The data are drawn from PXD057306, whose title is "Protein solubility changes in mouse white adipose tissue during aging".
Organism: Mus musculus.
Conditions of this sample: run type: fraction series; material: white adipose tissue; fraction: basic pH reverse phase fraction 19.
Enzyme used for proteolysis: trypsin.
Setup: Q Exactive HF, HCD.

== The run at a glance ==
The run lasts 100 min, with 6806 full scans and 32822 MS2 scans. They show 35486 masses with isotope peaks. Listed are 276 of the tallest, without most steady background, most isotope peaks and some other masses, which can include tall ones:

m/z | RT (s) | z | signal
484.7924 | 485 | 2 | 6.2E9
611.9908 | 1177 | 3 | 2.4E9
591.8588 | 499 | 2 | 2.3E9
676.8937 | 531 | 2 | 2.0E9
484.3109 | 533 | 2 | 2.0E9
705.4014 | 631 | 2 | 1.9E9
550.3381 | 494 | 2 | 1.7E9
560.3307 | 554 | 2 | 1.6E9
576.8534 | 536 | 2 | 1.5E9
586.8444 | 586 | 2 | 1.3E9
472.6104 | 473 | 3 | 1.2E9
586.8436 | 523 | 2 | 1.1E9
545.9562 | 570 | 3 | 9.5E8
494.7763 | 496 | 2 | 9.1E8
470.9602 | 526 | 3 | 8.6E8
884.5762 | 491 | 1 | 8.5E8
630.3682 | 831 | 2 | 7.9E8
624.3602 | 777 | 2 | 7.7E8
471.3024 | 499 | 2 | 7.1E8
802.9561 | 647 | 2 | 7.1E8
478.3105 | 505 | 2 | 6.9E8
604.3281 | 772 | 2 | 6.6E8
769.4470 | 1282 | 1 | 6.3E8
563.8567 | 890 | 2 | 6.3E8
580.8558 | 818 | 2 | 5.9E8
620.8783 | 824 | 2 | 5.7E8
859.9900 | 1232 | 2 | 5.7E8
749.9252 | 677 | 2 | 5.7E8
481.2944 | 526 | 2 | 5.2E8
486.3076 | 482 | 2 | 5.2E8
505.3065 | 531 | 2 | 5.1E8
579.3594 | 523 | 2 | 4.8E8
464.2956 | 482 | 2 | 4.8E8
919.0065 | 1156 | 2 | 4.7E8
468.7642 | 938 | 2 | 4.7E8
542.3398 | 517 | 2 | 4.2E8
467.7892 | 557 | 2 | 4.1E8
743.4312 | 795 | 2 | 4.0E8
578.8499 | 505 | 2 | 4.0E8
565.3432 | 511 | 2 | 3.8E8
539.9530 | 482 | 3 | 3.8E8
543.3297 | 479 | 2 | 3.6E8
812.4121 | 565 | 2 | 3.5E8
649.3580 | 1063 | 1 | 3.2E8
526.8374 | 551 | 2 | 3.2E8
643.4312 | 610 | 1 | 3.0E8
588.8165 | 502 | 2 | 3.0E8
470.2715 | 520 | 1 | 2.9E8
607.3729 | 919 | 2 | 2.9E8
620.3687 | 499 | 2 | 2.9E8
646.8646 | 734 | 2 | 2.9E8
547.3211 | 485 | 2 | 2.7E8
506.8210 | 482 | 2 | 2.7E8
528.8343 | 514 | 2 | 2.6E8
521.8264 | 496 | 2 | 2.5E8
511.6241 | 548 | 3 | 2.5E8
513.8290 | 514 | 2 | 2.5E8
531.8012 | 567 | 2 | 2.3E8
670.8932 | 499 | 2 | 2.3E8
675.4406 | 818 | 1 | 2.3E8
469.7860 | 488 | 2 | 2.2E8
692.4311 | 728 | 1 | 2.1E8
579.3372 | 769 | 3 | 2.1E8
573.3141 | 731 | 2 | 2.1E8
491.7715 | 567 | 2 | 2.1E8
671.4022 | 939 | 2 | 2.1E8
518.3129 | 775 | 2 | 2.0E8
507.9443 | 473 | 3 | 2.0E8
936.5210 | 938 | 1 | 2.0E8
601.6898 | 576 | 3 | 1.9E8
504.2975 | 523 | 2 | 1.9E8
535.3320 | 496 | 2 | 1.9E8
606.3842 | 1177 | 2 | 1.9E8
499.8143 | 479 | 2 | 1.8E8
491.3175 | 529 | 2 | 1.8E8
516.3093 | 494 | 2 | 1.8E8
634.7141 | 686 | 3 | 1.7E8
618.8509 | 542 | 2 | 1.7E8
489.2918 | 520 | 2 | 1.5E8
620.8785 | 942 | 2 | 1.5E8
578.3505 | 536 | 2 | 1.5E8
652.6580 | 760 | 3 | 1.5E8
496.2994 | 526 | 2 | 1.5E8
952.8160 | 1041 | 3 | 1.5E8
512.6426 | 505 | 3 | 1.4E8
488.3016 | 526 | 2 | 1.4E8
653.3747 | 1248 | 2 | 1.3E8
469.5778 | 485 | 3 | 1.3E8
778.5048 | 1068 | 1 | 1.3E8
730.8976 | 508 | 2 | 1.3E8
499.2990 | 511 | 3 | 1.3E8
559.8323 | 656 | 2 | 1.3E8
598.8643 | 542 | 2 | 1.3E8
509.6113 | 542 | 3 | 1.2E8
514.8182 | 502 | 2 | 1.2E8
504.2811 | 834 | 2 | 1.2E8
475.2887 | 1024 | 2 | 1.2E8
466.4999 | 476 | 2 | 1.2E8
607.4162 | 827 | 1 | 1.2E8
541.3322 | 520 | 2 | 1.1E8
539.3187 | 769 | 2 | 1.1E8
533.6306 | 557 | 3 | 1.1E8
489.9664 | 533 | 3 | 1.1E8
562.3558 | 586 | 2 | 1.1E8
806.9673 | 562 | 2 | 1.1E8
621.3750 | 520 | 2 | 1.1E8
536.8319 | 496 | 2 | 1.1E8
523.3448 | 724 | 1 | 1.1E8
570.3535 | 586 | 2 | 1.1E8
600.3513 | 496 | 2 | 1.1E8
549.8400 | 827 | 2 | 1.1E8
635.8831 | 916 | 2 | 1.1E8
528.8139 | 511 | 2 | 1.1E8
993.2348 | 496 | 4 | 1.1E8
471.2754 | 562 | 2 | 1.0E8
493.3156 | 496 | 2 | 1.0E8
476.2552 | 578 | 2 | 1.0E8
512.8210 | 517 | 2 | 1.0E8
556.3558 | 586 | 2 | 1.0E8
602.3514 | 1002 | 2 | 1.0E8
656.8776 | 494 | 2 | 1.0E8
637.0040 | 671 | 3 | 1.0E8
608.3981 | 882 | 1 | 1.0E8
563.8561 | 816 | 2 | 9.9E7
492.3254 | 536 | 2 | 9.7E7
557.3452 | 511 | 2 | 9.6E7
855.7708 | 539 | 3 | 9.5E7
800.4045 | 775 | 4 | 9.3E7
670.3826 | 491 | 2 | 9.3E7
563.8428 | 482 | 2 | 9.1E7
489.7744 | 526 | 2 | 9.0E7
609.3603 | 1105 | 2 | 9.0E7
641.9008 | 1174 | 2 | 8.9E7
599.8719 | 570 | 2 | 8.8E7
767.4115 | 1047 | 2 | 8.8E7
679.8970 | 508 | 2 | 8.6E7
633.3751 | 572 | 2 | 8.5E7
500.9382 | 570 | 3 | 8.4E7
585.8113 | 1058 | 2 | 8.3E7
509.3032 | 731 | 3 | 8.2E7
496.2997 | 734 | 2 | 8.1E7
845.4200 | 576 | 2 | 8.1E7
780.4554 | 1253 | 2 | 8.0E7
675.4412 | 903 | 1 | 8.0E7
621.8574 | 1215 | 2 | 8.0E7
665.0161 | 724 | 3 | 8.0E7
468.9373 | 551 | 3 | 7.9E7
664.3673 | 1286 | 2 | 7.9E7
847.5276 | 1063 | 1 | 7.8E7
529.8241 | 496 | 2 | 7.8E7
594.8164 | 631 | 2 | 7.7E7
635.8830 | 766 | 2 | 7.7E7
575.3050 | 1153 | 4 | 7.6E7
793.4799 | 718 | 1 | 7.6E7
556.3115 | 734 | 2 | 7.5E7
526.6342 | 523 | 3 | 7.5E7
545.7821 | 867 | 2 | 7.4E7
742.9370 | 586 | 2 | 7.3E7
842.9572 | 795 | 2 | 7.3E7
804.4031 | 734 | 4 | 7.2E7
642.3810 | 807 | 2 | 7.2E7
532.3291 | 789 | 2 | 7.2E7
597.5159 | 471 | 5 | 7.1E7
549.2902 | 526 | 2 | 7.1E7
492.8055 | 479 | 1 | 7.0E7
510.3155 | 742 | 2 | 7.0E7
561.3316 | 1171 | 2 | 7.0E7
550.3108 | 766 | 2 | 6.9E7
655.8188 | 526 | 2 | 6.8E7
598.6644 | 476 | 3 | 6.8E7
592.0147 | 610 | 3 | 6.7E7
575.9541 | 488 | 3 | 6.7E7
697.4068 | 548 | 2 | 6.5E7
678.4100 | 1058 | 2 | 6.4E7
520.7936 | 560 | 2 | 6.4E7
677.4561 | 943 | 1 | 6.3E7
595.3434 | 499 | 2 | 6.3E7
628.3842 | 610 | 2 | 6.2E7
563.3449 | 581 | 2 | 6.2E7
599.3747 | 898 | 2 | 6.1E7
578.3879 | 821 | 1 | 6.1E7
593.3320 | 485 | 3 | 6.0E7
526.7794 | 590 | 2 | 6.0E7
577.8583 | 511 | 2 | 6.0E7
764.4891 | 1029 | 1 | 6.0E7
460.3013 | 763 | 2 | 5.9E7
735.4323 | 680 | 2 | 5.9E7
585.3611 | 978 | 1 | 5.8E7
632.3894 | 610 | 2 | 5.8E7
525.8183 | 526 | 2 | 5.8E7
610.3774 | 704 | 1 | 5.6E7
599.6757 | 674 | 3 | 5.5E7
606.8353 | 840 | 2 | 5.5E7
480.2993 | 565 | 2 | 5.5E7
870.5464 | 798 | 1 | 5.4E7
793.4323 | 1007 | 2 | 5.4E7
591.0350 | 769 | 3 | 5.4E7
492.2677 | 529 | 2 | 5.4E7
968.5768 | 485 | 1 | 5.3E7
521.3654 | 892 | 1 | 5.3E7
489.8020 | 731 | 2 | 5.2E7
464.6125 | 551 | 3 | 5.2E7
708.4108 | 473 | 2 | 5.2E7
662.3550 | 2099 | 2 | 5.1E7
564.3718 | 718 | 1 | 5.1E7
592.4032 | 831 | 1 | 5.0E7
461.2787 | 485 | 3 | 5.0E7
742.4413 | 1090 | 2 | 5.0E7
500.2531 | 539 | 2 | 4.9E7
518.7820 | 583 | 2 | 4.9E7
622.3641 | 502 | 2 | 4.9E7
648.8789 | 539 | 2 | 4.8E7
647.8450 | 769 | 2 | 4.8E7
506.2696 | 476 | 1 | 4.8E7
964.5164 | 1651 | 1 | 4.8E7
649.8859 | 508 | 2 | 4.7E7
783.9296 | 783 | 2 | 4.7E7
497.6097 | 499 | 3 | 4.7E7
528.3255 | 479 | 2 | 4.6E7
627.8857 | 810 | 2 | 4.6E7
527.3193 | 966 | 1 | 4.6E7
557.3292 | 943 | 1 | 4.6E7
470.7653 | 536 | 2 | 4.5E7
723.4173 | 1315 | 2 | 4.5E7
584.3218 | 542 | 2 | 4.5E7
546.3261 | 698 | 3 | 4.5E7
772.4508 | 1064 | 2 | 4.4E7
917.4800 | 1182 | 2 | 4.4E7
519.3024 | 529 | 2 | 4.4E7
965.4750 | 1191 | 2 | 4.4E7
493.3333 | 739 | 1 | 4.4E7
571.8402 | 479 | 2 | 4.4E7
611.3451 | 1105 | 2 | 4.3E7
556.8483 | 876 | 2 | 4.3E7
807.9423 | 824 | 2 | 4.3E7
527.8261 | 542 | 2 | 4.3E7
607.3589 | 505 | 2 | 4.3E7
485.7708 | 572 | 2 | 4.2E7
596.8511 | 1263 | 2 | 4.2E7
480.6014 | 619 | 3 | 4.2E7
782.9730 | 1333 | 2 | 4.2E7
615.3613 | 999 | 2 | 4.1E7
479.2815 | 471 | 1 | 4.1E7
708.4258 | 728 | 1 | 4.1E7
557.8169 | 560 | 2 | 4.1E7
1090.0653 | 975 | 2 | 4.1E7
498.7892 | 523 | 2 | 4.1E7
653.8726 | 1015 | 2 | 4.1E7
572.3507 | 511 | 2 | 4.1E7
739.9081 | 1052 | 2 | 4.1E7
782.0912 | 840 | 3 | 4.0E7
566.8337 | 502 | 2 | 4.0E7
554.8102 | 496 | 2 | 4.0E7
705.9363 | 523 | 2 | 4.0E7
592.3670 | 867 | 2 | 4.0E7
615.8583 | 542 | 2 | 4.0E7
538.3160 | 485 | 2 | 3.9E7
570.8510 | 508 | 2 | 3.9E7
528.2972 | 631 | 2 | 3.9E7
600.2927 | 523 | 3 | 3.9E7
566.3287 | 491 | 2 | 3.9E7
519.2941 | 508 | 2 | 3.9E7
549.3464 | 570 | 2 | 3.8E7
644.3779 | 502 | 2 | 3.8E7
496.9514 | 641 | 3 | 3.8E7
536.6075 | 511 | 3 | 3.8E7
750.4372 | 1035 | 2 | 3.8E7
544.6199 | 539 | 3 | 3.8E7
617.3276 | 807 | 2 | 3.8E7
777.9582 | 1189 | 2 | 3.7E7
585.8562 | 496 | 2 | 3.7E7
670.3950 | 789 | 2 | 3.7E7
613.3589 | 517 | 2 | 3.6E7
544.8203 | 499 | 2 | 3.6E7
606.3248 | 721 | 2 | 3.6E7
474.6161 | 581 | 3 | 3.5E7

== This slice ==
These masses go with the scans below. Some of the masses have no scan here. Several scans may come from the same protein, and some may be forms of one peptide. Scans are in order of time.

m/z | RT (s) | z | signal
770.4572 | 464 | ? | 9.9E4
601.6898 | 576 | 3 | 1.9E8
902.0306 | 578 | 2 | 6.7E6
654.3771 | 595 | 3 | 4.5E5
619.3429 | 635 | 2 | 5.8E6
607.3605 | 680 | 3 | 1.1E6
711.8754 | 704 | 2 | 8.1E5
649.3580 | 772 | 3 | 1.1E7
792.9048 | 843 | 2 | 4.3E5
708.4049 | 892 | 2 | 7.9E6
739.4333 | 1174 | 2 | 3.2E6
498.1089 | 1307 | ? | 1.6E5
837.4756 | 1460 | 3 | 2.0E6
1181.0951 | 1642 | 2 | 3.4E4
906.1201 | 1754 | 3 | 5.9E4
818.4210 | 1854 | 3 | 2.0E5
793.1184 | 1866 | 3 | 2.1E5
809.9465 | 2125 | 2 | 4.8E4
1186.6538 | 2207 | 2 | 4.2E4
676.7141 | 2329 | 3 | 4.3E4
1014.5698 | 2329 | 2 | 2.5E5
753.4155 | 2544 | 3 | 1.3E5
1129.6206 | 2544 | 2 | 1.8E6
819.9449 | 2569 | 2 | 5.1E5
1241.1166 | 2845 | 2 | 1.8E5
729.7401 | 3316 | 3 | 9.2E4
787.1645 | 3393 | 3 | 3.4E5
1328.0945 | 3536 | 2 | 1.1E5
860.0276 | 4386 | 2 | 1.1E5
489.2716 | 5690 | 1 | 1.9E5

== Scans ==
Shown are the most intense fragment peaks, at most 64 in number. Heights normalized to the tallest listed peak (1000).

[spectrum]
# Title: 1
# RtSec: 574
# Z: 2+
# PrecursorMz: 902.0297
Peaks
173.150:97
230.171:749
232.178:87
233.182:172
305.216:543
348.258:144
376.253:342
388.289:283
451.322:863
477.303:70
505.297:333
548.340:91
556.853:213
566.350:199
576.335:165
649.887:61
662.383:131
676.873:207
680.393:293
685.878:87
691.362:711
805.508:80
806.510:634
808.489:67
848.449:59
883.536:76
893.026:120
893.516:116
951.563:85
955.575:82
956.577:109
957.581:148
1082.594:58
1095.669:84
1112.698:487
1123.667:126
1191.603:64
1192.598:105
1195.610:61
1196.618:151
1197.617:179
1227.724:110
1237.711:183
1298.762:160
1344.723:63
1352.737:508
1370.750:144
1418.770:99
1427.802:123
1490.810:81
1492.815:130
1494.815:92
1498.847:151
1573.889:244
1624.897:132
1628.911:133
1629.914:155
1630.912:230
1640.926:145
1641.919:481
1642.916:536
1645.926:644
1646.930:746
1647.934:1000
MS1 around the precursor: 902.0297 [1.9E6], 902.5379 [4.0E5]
What each peak is:
ion	m/z
y(1)+	451.32
y(2)+	566.35
y(3)+	680.39
y(4)+	1112.70
y(4)++	556.85
y(5)+	1227.72
y(6)+	1298.76
y(6)++	649.89
y(7)+	1427.80
b(1)+	376.25
b(2)+	505.30
b(3)+	576.34
b(4)+	691.36
b(5)+	1123.67
b(6)+	1237.71
b(7)+	1352.74
b(7)++	676.87
y(3)-H2O+	662.38
y(4)-NH3+	1095.67
a(1)+	348.26
a(2)+	477.30
a(3)+	548.34
precursor-H2O++	893.03
precursor-NH3++	893.52
tag ion	305.22
First choice: [TMTpro]-AEADK[TMTpro]NDK[TMTpro], probability 0.99

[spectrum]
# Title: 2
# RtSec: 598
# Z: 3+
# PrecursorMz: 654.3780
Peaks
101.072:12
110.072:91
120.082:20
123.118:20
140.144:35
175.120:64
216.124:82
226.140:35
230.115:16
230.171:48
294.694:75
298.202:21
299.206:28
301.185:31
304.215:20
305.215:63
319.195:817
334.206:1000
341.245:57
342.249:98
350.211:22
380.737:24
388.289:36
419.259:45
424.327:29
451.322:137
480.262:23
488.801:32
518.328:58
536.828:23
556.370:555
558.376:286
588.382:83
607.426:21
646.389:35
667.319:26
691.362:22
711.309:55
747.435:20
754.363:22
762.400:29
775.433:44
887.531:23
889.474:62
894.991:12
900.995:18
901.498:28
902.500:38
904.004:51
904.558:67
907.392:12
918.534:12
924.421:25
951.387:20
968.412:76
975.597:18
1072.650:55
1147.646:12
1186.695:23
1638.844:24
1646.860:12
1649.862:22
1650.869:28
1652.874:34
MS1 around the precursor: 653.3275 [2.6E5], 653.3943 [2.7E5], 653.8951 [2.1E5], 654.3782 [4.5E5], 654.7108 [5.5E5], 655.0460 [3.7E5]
What each peak is:
ion	m/z
y(1)+	175.12
y(2)+	607.43
y(2)++	304.22
y(5)+	904.56
y(6)+	975.60
y(7)+	1072.65
y(7)++	536.83
y(8)+	1186.70
b(1)+	419.26
b(2)+	518.33
b(3)+	646.39
b(4)+	775.43
b(5)+	889.47
y(5)-NH3+	887.53
a(4)+	747.44
imm(Q)	101.07
tag ion	305.22
First choice: [TMTpro]-NVQENPAPAEK[TMTpro]R, probability 0.90

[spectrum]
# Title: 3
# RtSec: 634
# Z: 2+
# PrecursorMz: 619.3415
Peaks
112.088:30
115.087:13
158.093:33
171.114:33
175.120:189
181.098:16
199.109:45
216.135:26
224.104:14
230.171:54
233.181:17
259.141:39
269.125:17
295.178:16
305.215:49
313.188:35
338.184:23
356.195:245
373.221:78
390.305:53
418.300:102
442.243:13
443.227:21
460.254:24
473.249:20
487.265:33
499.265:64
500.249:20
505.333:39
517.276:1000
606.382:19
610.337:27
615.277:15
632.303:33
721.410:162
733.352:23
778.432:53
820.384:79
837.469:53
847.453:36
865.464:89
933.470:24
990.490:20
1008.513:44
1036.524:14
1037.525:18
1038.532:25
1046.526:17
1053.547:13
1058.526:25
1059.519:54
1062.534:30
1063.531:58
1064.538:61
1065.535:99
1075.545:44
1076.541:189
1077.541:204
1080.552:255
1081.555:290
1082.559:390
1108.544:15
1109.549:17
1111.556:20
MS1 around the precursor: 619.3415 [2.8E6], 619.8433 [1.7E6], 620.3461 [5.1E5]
What each peak is:
ion	m/z
y(1)+	175.12
y(3)+	373.22
y(4)+	460.25
y(5)+	517.28
y(5)++	259.14
y(6)+	632.30
y(7)+	733.35
y(8)+	820.38
b(1)+	418.30
b(2)+	505.33
b(3)+	606.38
b(4)+	721.41
b(5)+	778.43
b(6)+	865.46
y(1)-NH3+	158.09
y(3)-NH3+	356.20
y(4)-H2O+	442.24
y(4)-NH3+	443.23
y(5)-H2O+	499.27
y(5)-NH3+	500.25
y(6)-NH3+	615.28
b(6)-H2O+	847.45
a(1)+	390.31
a(6)+	837.47
precursor-H2O++	610.34
int PT-CO	171.11
int PT-H2O	181.10
int PT	199.11
imm(R-NH3)	112.09
tag ion	305.22
First choice: [TMTpro]-LSTDGSPTR, probability 0.99

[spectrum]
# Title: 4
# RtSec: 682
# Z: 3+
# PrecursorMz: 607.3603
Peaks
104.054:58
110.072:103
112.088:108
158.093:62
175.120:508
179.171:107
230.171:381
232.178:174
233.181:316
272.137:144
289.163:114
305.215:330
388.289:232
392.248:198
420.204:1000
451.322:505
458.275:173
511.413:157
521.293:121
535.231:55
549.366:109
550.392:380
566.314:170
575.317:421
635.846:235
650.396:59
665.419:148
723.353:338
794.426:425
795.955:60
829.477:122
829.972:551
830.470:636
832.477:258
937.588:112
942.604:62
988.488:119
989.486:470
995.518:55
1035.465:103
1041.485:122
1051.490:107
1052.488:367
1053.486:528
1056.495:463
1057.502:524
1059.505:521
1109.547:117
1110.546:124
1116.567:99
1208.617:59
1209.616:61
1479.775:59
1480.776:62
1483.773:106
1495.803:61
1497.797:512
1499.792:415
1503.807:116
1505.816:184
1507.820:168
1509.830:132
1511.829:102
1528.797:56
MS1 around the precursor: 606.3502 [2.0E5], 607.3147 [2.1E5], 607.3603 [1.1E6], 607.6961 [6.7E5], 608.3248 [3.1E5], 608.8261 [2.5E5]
What each peak is:
ion	m/z
y(1)+	451.32
y(2)+	550.39
y(3)+	665.42
y(4)++	549.37
y(6)++	650.40
b(1)+	392.25
b(2)+	521.29
b(4)+	723.35
b(6)++	635.85
tag ion	305.22
First choice: [TMTpro]-SESDK[TMTpro]DVK[TMTpro], probability 0.90

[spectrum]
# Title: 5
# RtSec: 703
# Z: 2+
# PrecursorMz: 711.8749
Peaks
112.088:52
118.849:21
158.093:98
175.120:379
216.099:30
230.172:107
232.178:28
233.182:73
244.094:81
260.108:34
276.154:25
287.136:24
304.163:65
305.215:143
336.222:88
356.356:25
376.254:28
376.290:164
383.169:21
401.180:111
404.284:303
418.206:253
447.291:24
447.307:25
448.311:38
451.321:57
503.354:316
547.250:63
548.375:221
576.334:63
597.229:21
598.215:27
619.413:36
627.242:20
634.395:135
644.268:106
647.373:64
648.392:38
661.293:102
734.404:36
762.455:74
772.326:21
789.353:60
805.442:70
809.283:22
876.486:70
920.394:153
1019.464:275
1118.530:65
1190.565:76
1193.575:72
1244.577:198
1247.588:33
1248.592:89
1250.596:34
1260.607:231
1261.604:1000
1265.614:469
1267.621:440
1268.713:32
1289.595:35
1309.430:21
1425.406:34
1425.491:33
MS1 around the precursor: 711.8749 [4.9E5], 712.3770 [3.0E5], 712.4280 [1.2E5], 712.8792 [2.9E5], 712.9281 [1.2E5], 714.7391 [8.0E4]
What each peak is:
ion	m/z
y(1)+	175.12
y(2)+	304.16
y(3)+	418.21
y(4)+	547.25
y(5)+	661.29
y(6)+	789.35
y(7)+	920.39
y(8)+	1019.46
b(1)+	404.28
b(2)+	503.35
b(3)+	634.40
b(4)+	762.46
y(1)-NH3+	158.09
y(2)-NH3+	287.14
y(3)-NH3+	401.18
y(5)-NH3+	644.27
y(6)-NH3+	772.33
a(1)+	376.29
imm(R-NH3)	112.09
tag ion	305.22
First choice: [TMTpro]-VVMQNENER, probability 0.99

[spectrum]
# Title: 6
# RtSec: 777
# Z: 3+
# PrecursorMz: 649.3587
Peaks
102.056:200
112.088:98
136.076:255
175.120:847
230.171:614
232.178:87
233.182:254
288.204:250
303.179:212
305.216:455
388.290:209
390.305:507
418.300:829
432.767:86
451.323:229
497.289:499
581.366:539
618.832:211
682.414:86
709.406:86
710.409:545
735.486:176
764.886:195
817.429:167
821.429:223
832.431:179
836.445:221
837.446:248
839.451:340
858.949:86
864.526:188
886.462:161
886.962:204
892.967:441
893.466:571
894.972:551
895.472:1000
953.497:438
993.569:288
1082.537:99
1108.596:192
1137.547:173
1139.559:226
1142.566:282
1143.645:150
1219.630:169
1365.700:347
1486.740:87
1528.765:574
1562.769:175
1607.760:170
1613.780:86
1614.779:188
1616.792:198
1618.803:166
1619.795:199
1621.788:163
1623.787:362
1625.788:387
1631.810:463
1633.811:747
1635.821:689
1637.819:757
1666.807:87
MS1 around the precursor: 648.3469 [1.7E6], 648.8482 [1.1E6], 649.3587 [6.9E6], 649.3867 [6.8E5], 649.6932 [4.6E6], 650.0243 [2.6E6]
What each peak is:
ion	m/z
y(1)+	175.12
y(2)+	303.18
y(3)+	735.49
y(4)+	864.53
y(4)++	432.77
y(5)+	993.57
y(5)++	497.29
y(6)+	1108.60
y(7)++	618.83
y(8)+	1365.70
y(9)+	1528.77
y(9)++	764.89
b(1)+	418.30
b(2)+	581.37
b(3)+	710.41
b(5)+	953.50
b(6)+	1082.54
y(7)-NH3+	1219.63
a(1)+	390.31
a(3)+	682.41
imm(E)	102.06
imm(R-NH3)	112.09
imm(Y)	136.08
tag ion	305.22
First choice: [TMTpro]-IYEQDEEK[TMTpro]QR, probability 0.99

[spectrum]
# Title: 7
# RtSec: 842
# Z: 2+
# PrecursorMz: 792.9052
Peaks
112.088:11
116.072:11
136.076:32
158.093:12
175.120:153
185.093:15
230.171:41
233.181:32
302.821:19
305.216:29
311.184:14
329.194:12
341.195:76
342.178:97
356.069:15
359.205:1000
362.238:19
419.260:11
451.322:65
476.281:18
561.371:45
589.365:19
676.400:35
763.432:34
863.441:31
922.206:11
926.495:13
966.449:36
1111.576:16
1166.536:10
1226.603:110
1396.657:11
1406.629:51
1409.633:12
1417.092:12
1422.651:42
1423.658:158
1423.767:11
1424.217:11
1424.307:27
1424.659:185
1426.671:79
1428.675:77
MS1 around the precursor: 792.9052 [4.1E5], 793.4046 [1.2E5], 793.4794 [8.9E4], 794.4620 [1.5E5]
What each peak is:
ion	m/z
y(1)+	175.12
y(3)+	359.21
b(1)+	362.24
b(2)+	419.26
b(3)+	476.28
b(4)+	589.37
b(5)+	676.40
b(6)+	763.43
b(7)+	926.50
b(9)+	1111.58
b(10)+	1226.60
y(1)-NH3+	158.09
y(3)-H2O+	341.20
y(3)-NH3+	342.18
a(4)+	561.37
int PS	185.09
imm(R-NH3)	112.09
imm(Y)	136.08
tag ion	305.22
First choice: [TMTpro]-GGGISSYANDPSR, probability 0.99

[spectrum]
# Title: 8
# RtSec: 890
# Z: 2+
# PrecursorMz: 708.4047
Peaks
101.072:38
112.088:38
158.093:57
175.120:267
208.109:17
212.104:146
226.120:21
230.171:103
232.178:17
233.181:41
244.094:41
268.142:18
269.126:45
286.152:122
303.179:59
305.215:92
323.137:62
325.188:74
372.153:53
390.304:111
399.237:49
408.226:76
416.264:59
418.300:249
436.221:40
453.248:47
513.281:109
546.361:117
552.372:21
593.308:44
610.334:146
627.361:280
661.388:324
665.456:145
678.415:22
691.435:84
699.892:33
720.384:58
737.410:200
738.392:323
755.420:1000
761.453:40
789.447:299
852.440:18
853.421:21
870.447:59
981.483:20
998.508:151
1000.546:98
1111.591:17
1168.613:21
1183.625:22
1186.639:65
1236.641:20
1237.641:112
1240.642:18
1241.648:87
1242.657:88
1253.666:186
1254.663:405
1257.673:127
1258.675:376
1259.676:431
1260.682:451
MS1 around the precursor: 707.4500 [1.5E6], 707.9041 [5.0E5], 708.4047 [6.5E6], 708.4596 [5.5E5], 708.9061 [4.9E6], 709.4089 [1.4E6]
What each peak is:
ion	m/z
y(1)+	175.12
y(2)+	303.18
y(3)+	416.26
y(5)+	627.36
y(6)+	755.42
y(7)+	870.45
y(8)+	998.51
b(1)+	418.30
b(2)+	546.36
b(3)+	661.39
b(4)+	789.45
b(6)+	1000.55
y(1)-NH3+	158.09
y(2)-NH3+	286.15
y(3)-NH3+	399.24
y(4)-NH3+	513.28
y(5)-NH3+	610.33
y(6)-NH3+	738.39
y(7)-H2O+	852.44
y(7)-NH3+	853.42
y(8)-NH3+	981.48
a(1)+	390.30
a(4)+	761.45
precursor-NH3++	699.89
int PN	212.10
int QP	226.12
int QD	244.09
int PNI	325.19
int QDQ	372.15
int QPNI	453.25
imm(Q)	101.07
imm(R-NH3)	112.09
tag ion	305.22
First choice: [TMTpro]-LQDQPNIQR, probability 0.99

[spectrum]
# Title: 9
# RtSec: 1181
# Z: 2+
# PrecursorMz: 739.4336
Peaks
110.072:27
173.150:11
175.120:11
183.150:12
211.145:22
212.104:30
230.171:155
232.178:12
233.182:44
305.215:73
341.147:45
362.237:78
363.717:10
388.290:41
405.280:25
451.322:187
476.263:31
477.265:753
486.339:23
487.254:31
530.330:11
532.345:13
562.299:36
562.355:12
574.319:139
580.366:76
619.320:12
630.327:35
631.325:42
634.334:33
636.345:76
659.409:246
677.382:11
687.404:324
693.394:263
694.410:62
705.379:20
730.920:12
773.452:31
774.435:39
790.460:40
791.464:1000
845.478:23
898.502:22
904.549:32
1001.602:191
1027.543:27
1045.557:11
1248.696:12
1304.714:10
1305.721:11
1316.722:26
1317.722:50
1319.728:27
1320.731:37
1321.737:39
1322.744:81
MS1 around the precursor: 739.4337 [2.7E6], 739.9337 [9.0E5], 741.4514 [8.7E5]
What each peak is:
ion	m/z
y(1)+	451.32
y(2)+	580.37
y(3)+	694.41
y(4)+	791.46
y(5)+	904.55
y(6)+	1001.60
b(1)+	362.24
b(2)+	477.27
b(3)+	574.32
b(4)+	687.40
b(6)+	898.50
b(7)+	1027.54
y(2)-H2O+	562.36
y(3)-NH3+	677.38
y(4)-H2O+	773.45
y(4)-NH3+	774.44
a(4)+	659.41
precursor-NH3++	730.92
int PI-CO	183.15
int PI	211.15
int PN	212.10
int PNE	341.15
tag ion	305.22
First choice: [TMTpro]-GDPIPNEK[TMTpro], probability 0.99

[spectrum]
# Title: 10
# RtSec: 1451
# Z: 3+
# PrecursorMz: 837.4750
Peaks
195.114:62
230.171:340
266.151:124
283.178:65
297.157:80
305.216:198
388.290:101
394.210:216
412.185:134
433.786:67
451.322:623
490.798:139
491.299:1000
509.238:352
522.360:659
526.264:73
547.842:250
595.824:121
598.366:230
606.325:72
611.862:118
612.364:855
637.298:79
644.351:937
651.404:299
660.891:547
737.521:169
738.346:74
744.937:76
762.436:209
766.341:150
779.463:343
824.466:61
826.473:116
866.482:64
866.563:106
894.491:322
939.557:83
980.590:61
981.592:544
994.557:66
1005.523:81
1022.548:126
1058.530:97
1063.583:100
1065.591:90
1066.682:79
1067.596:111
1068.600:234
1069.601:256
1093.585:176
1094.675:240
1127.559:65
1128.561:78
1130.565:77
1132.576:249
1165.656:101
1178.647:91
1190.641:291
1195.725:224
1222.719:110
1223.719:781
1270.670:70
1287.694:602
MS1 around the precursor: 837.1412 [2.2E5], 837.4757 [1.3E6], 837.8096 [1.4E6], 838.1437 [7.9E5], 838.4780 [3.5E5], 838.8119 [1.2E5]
What each peak is:
ion	m/z
y(1)+	451.32
y(2)+	522.36
y(3)+	651.40
y(4)+	779.46
y(5)+	894.49
y(6)+	1022.55
y(7)+	1093.59
y(8)+	1190.64
y(8)++	595.82
y(9)+	1287.69
y(9)++	644.35
b(1)+	737.52
b(2)+	866.56
b(2)++	433.79
b(3)+	981.59
b(3)++	491.30
b(4)+	1094.68
b(4)++	547.84
b(5)+	1223.72
b(5)++	612.36
b(6)++	660.89
b(8)++	744.94
b(10)++	866.48
y(4)-NH3+	762.44
y(6)-NH3+	1005.52
y(9)-NH3+	1270.67
a(4)+	1066.68
a(5)+	1195.73
int PP	195.11
int PPA	266.15
int PAQ	297.16
int PPAQ	394.21
int PAQD	412.19
int PPAQD	509.24
int PPAQDQ	637.30
tag ion	305.22
First choice: [TMTpro]-K[TMTpro]EDLEPPAQDQEAK[TMTpro], probability 0.99

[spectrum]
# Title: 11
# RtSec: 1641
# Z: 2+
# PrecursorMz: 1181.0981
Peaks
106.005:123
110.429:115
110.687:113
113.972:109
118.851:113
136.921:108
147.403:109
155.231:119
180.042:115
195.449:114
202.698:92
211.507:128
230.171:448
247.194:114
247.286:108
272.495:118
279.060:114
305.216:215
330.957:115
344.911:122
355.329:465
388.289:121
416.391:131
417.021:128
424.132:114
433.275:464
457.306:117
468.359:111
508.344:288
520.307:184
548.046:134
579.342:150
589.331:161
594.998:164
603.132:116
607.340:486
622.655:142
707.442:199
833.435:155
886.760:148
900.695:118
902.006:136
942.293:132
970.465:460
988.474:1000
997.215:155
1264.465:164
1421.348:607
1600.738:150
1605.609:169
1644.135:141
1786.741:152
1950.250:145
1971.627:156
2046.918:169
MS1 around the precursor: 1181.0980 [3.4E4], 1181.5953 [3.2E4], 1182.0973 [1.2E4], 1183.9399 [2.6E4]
What each peak is:
ion	m/z
y(2)+	508.34
y(4)+	707.44
b(1)+	433.28
b(2)+	520.31
b(3)+	607.34
b(5)+	833.44
b(3)-H2O+	589.33
a(3)+	579.34
tag ion	305.22
First choice: [TMTpro]-QSSPEGQDEGGFMAQGK[TMTpro], probability 0.90

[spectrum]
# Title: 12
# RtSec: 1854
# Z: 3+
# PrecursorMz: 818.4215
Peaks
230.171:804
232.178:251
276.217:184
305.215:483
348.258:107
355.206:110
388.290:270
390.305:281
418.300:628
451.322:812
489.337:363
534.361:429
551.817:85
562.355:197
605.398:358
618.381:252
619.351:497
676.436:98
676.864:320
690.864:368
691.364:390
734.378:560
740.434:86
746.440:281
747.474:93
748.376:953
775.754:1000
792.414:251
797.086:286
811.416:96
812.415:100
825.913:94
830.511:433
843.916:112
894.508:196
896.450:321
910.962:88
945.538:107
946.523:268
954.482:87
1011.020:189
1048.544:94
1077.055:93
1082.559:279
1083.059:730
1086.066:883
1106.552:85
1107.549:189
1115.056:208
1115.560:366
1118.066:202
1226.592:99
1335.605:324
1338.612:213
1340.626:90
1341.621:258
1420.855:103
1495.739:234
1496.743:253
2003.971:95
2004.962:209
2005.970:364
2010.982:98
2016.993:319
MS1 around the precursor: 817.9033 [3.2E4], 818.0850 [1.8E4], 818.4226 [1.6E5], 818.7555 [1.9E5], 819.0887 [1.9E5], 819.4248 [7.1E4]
What each peak is:
ion	m/z
y(1)+	451.32
y(4)+	740.43
b(1)+	418.30
b(2)+	489.34
b(3)+	618.38
b(4)+	746.44
b(6)+	946.52
b(7)++	551.82
b(9)++	690.86
b(10)+	1495.74
b(10)++	748.38
y(2)-CH4SO+	534.36
y(3)-CH4SO+	605.40
y(4)-CH4SO+	676.44
y(5)-CH4SO+	747.47
y(6)-CH4SO+	894.51
a(1)+	390.31
precursor-CH4SO+++	797.09
precursor-H2O+++	812.42
tag ion	305.22
b(9)++ iso1	691.36
b(10)+ iso1	1496.74
First choice: [TMTpro]-LAEQAERYDDM[Oxidation]AAAM[Oxidation]K[TMTpro], probability 0.50; else [TMTpro]-LAEQAERYDDM[Oxidation]ASAMK[TMTpro], probability 0.45

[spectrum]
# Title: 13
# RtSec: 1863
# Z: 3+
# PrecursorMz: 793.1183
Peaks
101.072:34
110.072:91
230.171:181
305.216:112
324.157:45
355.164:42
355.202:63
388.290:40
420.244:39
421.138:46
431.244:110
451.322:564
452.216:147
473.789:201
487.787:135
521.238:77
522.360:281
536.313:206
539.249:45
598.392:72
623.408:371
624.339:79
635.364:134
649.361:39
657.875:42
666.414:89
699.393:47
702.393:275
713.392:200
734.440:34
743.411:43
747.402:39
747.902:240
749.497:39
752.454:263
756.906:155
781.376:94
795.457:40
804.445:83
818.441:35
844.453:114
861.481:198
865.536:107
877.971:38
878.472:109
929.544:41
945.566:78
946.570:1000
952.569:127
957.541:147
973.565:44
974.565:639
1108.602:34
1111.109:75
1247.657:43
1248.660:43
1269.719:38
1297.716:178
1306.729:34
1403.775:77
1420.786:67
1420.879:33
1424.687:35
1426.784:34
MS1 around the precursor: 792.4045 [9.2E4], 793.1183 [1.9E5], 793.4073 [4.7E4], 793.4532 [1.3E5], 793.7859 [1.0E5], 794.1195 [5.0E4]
What each peak is:
ion	m/z
y(1)+	451.32
y(2)+	522.36
y(3)+	623.41
y(4)+	752.45
y(5)+	865.54
y(6)+	952.57
y(9)+	1306.73
y(10)+	1403.78
y(10)++	702.39
b(1)+	420.24
b(5)+	861.48
b(5)++	431.24
b(6)+	974.57
b(6)++	487.79
b(7)++	536.31
b(9)+	1297.72
b(9)++	649.36
b(10)++	713.39
b(11)++	756.91
b(13)++	877.97
y(4)-H2O+	734.44
b(5)-NH3+	844.45
b(6)-NH3+	957.54
b(11)-H2O++	747.90
a(6)+	946.57
a(9)+	1269.72
int PPE	324.16
int PEQ	355.16
int PPEQ	452.22
int PPEQS	539.25
imm(Q)	101.07
tag ion	305.22
First choice: [TMTpro]-DREVGIPPEQSLETAK[TMTpro], probability 0.99

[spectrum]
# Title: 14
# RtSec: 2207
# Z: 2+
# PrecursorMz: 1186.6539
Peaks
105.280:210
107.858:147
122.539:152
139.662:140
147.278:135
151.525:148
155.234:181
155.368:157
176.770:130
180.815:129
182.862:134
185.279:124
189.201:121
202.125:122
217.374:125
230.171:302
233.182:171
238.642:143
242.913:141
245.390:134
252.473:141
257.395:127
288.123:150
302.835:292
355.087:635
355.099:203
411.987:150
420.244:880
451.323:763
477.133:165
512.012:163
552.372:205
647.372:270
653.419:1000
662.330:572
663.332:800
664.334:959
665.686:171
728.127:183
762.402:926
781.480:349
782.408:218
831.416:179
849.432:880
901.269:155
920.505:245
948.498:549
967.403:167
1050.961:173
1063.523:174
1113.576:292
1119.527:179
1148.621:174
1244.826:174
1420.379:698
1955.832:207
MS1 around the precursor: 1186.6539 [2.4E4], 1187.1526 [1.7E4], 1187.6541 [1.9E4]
What each peak is:
ion	m/z
y(1)+	451.32
y(2)+	552.37
y(3)+	653.42
y(4)+	781.48
b(1)+	420.24
b(3)+	647.37
b(4)+	762.40
b(5)+	849.43
b(6)+	948.50
b(8)+	1148.62
b(5)-H2O+	831.42
a(6)+	920.51
First choice: [TMTpro]-DVQDSVTVSNEIQTTK[TMTpro], probability 0.99

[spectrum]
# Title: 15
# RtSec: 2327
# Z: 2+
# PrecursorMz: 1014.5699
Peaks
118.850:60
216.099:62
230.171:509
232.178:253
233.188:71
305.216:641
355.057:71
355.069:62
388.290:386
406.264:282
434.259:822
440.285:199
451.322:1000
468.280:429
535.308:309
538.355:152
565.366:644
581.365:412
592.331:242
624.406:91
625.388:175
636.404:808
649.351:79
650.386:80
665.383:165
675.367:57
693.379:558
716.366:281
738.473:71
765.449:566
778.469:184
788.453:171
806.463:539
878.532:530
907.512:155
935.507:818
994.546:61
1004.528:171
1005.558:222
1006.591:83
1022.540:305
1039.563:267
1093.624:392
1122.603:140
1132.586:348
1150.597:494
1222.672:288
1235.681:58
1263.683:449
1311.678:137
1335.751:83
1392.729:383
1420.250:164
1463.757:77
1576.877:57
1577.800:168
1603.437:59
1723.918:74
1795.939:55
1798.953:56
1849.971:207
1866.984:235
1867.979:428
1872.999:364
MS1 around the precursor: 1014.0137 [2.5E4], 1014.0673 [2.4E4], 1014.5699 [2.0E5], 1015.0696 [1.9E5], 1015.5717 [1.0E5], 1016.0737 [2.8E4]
What each peak is:
ion	m/z
y(1)+	451.32
y(2)+	565.37
y(3)+	636.40
y(4)+	765.45
y(5)+	878.53
y(6)+	1006.59
y(7)+	1093.62
y(8)+	1222.67
y(9)+	1335.75
b(1)+	434.26
b(2)+	535.31
b(3)+	592.33
b(4)+	693.38
b(5)+	806.46
b(6)+	935.51
b(7)+	1022.54
b(8)+	1150.60
b(9)+	1263.68
b(10)+	1392.73
b(11)+	1463.76
b(12)+	1577.80
b(4)-H2O+	675.37
b(5)-H2O+	788.45
b(7)-H2O+	1004.53
b(8)-H2O+	1132.59
a(1)+	406.26
a(4)+	665.38
a(5)+	778.47
a(6)+	907.51
a(7)+	994.55
a(8)+	1122.60
a(9)+	1235.68
precursor-H2O++	1005.56
int SQ	216.10
tag ion	305.22
First choice: [TMTpro]-ETGTLESQLEANK[TMTpro], probability 0.99

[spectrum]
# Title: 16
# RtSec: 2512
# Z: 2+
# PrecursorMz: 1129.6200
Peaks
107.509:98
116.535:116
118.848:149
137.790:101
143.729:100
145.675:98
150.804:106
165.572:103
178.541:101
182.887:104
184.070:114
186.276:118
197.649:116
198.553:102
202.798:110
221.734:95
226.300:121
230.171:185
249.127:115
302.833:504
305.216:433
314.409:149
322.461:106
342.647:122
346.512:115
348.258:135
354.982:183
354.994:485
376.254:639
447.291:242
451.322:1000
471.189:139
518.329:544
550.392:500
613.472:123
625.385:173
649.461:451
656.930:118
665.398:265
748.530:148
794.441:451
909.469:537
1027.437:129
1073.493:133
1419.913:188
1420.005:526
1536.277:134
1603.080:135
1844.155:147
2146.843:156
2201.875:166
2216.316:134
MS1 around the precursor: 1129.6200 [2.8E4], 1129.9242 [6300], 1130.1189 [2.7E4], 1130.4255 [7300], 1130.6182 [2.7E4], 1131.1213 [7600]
What each peak is:
ion	m/z
y(1)+	451.32
y(2)+	550.39
y(3)+	649.46
y(4)+	748.53
b(1)+	376.25
b(2)+	447.29
b(3)+	518.33
b(4)+	665.40
b(5)+	794.44
b(6)+	909.47
a(1)+	348.26
tag ion	305.22
First choice: [TMTpro]-AAAFEDQENETVVVK[TMTpro], probability 0.99

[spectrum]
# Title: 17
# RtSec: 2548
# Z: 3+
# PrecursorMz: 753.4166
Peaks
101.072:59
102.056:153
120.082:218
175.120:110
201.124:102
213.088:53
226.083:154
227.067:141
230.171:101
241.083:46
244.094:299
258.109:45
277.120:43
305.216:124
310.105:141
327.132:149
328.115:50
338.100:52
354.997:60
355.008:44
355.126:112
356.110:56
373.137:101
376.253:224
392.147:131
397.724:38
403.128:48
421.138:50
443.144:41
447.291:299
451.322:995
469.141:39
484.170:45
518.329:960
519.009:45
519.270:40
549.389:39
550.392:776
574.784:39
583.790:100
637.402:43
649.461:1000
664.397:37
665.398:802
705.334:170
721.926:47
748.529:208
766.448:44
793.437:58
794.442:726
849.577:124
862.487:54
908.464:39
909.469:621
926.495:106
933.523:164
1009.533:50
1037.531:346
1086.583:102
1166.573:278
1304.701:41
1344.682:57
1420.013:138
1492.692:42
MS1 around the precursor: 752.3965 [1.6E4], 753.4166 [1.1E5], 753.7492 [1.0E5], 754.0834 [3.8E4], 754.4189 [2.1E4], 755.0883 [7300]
The same neutral mass as scan 16, in a different charge state. The peaks in common include scan 16's b(3)+, b(4)+, b(5)+, b(6)+, y(1)+, y(2)+, y(3)+ and y(4)+.
What each peak is:
ion	m/z
y(1)+	451.32
y(2)+	550.39
y(3)+	649.46
y(4)+	748.53
y(5)+	849.58
b(1)+	376.25
b(2)+	447.29
b(3)+	518.33
b(4)+	665.40
b(5)+	794.44
b(6)+	909.47
b(7)+	1037.53
b(8)+	1166.57
b(11)-H2O+	1492.69
a(4)+	637.40
a(5)+	766.45
a(7)+	1009.53
int TV	201.12
int DQ	244.09
int QE	258.11
int FE	277.12
int EDQ-H2O	355.13
int EDQ	373.14
int FED	392.15
imm(Q)	101.07
imm(E)	102.06
imm(F)	120.08
tag ion	305.22
First choice: [TMTpro]-AAAFEDQENETVVVK[TMTpro], probability 0.99

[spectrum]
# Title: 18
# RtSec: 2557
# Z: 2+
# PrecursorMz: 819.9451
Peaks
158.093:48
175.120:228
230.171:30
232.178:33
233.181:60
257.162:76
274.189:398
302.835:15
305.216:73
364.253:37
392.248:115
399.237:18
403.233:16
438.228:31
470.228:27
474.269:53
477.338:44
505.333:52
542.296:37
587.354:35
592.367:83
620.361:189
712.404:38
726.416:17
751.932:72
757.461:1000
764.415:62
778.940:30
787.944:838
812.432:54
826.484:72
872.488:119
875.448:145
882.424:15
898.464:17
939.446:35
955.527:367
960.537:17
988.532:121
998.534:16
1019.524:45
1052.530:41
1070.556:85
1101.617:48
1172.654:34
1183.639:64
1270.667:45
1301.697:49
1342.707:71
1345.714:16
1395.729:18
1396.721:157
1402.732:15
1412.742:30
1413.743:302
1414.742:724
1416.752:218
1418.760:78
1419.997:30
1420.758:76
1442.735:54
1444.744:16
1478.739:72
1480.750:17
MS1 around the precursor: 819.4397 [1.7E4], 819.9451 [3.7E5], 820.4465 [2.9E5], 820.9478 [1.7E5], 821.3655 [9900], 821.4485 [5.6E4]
What each peak is:
ion	m/z
y(1)+	175.12
y(2)+	274.19
y(3)+	403.23
y(4)+	474.27
y(5)+	587.35
y(7)+	757.46
y(8)+	872.49
y(9)+	1019.52
b(1)+	392.25
b(2)+	505.33
b(3)+	620.36
b(5)+	882.42
b(6)+	939.45
b(7)+	1052.53
y(1)-NH3+	158.09
y(2)-NH3+	257.16
y(9)-CH4SO+	955.53
y(10)-CH4SO+	1070.56
y(11)-CH4SO+	1183.64
b(6)-CH4SO+	875.45
b(7)-CH4SO+	988.53
b(8)-CH4SO+	1101.62
b(9)-CH4SO+	1172.65
b(10)-CH4SO+	1301.70
a(1)+	364.25
a(2)+	477.34
a(3)+	592.37
precursor-CH4SO++	787.94
tag ion	305.22
First choice: [TMTpro]-SLDM[Oxidation]DGIIAEVR, probability 0.99

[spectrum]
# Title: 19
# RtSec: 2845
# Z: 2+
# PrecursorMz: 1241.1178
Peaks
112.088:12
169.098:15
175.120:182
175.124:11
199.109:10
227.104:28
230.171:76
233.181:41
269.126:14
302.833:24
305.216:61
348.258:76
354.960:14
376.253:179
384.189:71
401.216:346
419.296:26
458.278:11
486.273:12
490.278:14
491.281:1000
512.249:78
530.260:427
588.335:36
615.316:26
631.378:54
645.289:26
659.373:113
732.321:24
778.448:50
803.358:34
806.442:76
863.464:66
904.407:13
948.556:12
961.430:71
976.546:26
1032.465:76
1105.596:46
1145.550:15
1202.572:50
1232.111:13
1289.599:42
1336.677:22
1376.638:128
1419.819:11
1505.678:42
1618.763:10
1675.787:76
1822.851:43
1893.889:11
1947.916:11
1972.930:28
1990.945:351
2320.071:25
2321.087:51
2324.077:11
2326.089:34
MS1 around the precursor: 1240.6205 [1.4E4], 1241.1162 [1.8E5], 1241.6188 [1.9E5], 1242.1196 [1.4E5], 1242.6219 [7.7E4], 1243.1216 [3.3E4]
What each peak is:
ion	m/z
y(1)+	175.12
y(3)+	401.22
y(4)+	530.26
y(5)+	645.29
y(6)+	732.32
y(7)+	803.36
y(8)+	904.41
y(9)+	961.43
y(10)+	1032.47
y(11)+	1145.55
y(12)+	1202.57
y(13)+	1289.60
y(14)+	1376.64
y(15)+	1505.68
y(16)+	1618.76
y(17)+	1675.79
y(18)+	1822.85
y(19)+	1893.89
y(20)+	1990.95
b(1)+	376.25
b(2)+	491.28
b(3)+	588.34
b(4)+	659.37
b(5)+	806.44
b(6)+	863.46
b(7)+	976.55
b(8)+	1105.60
b(11)+	1336.68
y(3)-NH3+	384.19
y(4)-H2O+	512.25
y(20)-H2O+	1972.93
a(1)+	348.26
a(4)+	631.38
a(5)+	778.45
a(7)+	948.56
precursor-H2O++	1232.11
int PA	169.10
int EP-CO	199.11
int EP	227.10
int PAFGL	486.27
int PAFGLE	615.32
imm(R-NH3)	112.09
tag ion	305.22
First choice: [TMTpro]-ADPAFGLESSGIAGTASDEPER, probability 0.99

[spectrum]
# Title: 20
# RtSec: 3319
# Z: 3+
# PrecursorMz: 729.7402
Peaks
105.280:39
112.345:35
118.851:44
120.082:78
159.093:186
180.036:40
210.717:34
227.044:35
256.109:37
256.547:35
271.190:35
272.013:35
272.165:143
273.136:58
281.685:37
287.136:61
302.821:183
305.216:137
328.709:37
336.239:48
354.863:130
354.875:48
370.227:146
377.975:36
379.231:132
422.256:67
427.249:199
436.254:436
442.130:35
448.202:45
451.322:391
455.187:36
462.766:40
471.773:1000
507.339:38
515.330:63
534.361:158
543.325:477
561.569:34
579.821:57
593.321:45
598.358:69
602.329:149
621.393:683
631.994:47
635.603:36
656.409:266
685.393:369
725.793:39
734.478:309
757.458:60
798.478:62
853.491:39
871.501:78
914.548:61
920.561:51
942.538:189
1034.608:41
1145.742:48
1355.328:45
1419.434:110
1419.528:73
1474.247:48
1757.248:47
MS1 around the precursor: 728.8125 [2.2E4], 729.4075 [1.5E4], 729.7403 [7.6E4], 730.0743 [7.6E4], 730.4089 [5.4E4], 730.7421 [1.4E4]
What each peak is:
ion	m/z
y(1)+	451.32
y(2)+	598.36
y(3)+	685.39
y(4)+	798.48
b(2)+	543.33
b(2)++	272.17
b(3)+	656.41
b(3)++	328.71
b(4)+	757.46
b(4)++	379.23
b(5)+	871.50
b(5)++	436.25
b(6)+	942.54
b(6)++	471.77
b(8)++	602.33
y(2)-CH4SO+	534.36
y(3)-CH4SO+	621.39
y(4)-CH4SO+	734.48
y(5)-CH4SO+	920.56
y(6)-CH4SO+	1034.61
b(4)-H2O++	370.23
b(5)-H2O+	853.49
b(5)-H2O++	427.25
b(6)-H2O++	462.77
b(8)-H2O++	593.32
a(2)+	515.33
a(6)+	914.55
int TNA	287.14
int FNW	448.20
imm(F)	120.08
imm(W)	159.09
tag ion	305.22
First choice: [TMTpro]-THITNAFNWLSM[Oxidation]K[TMTpro], probability 0.99

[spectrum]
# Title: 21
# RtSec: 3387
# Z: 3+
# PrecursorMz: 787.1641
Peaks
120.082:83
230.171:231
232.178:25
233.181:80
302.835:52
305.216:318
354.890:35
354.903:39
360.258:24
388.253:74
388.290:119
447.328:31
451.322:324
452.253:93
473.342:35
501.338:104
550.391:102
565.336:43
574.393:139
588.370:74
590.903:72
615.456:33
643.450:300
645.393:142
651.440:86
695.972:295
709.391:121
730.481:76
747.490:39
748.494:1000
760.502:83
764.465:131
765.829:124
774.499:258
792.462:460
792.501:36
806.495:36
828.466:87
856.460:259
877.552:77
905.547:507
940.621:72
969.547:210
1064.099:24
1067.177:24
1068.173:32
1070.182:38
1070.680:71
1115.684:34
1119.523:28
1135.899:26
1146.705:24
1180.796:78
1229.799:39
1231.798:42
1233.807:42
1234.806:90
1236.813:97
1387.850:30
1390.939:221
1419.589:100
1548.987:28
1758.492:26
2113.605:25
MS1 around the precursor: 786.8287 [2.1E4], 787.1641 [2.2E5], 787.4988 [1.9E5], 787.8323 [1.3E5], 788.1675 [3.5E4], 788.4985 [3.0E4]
What each peak is:
ion	m/z
y(1)+	451.32
y(2)+	550.39
y(3)+	651.44
y(4)+	748.49
y(5)+	1180.80
y(5)++	590.90
y(7)+	1390.94
y(7)++	695.97
b(1)+	452.25
b(2)+	565.34
b(4)+	709.39
b(5)+	856.46
b(6)+	969.55
b(9)++	806.50
b(11)++	905.55
y(4)-H2O+	730.48
b(2)-CH4SO+	501.34
b(3)-CH4SO+	588.37
b(4)-CH4SO+	645.39
b(5)-CH4SO+	792.46
b(8)-CH4SO+	1115.68
a(5)+	828.47
precursor-CH4SO+++	765.83
int PLK[TMTpro]	643.45
int PLK[TMTpro]PTV	940.62
imm(F)	120.08
tag ion	305.22
First choice: [TMTpro]-M[Oxidation]LSGFIPLK[TMTpro]PTVK[TMTpro], probability 0.99

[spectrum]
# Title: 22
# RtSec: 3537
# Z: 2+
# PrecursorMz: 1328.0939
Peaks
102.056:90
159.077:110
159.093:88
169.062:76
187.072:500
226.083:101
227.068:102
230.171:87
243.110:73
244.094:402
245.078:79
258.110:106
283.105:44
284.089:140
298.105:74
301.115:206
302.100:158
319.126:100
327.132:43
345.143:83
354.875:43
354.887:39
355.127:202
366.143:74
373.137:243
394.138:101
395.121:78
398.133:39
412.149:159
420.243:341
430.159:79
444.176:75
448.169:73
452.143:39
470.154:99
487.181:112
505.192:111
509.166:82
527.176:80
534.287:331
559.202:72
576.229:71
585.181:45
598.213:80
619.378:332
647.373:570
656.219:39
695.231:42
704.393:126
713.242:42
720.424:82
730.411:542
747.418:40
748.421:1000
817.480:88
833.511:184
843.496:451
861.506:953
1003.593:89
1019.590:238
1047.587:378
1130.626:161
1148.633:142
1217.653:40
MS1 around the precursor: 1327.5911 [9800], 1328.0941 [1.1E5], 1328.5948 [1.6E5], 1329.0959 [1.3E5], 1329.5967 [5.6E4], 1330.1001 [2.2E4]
What each peak is:
ion	m/z
y(3)+	319.13
y(4)+	448.17
y(5)+	505.19
y(6)+	576.23
b(1)+	420.24
b(2)+	534.29
b(3)+	647.37
b(4)+	748.42
b(5)+	861.51
b(6)+	1047.59
b(7)+	1148.63
y(2)-H2O+	244.09
y(2)-NH3+	245.08
y(3)-H2O+	301.12
y(3)-NH3+	302.10
y(4)-H2O+	430.16
y(5)-H2O+	487.18
y(6)-NH3+	559.20
b(4)-H2O+	730.41
b(5)-H2O+	843.50
b(7)-H2O+	1130.63
b(8)-H2O+	1217.65
a(3)+	619.38
a(4)+	720.42
a(5)+	833.51
a(6)+	1019.59
int EG-CO	159.08
int EG-H2O	169.06
int EG	187.07
int NQ	243.11
int AGE	258.11
int EGDA	373.14
imm(E)	102.06
imm(W)	159.09
First choice: [TMTpro]-DNLTLWTSENQGDEGDAGEGEN, probability 0.99

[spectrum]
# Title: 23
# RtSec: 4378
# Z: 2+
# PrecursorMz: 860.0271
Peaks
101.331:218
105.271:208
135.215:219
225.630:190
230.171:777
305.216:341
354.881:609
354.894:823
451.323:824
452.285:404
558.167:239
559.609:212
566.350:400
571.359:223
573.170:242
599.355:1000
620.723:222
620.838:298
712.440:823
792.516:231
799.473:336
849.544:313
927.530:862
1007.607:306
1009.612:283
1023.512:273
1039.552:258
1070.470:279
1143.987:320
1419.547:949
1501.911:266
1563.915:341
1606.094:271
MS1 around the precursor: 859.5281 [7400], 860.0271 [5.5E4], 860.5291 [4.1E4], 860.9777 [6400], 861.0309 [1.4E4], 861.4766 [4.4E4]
What each peak is:
ion	m/z
y(1)+	451.32
y(2)+	566.35
y(4)+	792.52
y(5)+	849.54
y(7)+	1007.61
b(1)+	452.29
b(2)+	599.36
b(3)+	712.44
b(4)+	799.47
b(6)+	927.53
a(2)+	571.36
tag ion	305.22
First choice: [TMTpro]-FFLSAGLIDK[TMTpro], probability 0.99

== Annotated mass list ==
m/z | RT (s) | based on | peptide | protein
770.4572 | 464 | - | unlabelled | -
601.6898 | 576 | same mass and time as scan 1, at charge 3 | [TMTpro]-AEADK[TMTpro]NDK[TMTpro] | Hsp90aa1 (or a close relative)
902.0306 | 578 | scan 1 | [TMTpro]-AEADK[TMTpro]NDK[TMTpro] | Hsp90aa1 (or a close relative)
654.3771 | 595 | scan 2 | [TMTpro]-NVQENPAPAEK[TMTpro]R | Elac2
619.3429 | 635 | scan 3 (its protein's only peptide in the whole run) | [TMTpro]-LSTDGSPTR | Klkb1 (rests on one peptide)
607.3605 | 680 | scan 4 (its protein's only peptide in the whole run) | [TMTpro]-SESDK[TMTpro]DVK[TMTpro] | Srsf11 (rests on one peptide)
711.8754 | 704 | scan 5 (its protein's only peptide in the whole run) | [TMTpro]-VVMQNENER | Myo1f (rests on one peptide)
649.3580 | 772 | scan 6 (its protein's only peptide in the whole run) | [TMTpro]-IYEQDEEK[TMTpro]QR | Glod4 (rests on one peptide)
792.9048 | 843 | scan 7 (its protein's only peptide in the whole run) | [TMTpro]-GGGISSYANDPSR | Entpd2 (rests on one peptide)
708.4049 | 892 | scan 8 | [TMTpro]-LQDQPNIQR | Pzp
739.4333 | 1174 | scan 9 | [TMTpro]-GDPIPNEK[TMTpro] | Mug1
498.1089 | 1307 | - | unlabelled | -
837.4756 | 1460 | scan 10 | [TMTpro]-K[TMTpro]EDLEPPAQDQEAK[TMTpro] | Sncg
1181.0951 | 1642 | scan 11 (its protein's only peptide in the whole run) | [TMTpro]-QSSPEGQDEGGFMAQGK[TMTpro] | Pxn (rests on one peptide)
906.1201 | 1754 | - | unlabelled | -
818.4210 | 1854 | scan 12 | [TMTpro]-LAEQAERYDDM[Oxidation]AAAM[Oxidation]K[TMTpro] (uncertain) | Ywhab (or a close relative), if the peptide is right
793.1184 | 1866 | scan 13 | [TMTpro]-DREVGIPPEQSLETAK[TMTpro] | Actr3
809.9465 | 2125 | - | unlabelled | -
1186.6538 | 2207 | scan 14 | [TMTpro]-DVQDSVTVSNEIQTTK[TMTpro] | Capza1
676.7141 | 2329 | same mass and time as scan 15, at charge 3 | [TMTpro]-ETGTLESQLEANK[TMTpro] | Spta1
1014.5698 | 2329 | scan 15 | [TMTpro]-ETGTLESQLEANK[TMTpro] | Spta1
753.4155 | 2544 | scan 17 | [TMTpro]-AAAFEDQENETVVVK[TMTpro] | Tln1
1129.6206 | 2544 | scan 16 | [TMTpro]-AAAFEDQENETVVVK[TMTpro] | Tln1
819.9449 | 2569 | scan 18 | [TMTpro]-SLDM[Oxidation]DGIIAEVR | Krt8 (or a close relative)
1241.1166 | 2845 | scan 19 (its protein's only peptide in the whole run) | [TMTpro]-ADPAFGLESSGIAGTASDEPER | Smarcc2 (rests on one peptide)
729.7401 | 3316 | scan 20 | [TMTpro]-THITNAFNWLSM[Oxidation]K[TMTpro] | Pzp
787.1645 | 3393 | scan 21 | [TMTpro]-M[Oxidation]LSGFIPLK[TMTpro]PTVK[TMTpro] | Mug1 (or a close relative)
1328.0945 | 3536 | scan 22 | [TMTpro]-DNLTLWTSENQGDEGDAGEGEN | Ywhab
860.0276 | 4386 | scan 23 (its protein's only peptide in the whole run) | [TMTpro]-FFLSAGLIDK[TMTpro] | Tmem43 (rests on one peptide)
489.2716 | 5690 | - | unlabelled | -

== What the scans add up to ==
- Scans 8 and 20: 2 peptides of Pregnancy zone protein (Pzp, Q61838). These scans cover residues 1074-1086 and 1418-1426 of its 1495 residues.
- Scans 9 and 21: 2 peptides of Murinoglobulin-1 (Mug1, P28665). These scans cover residues 366-373 and 1387-1399 of its 1476 residues. 1 of the peptides could also come from a close relative.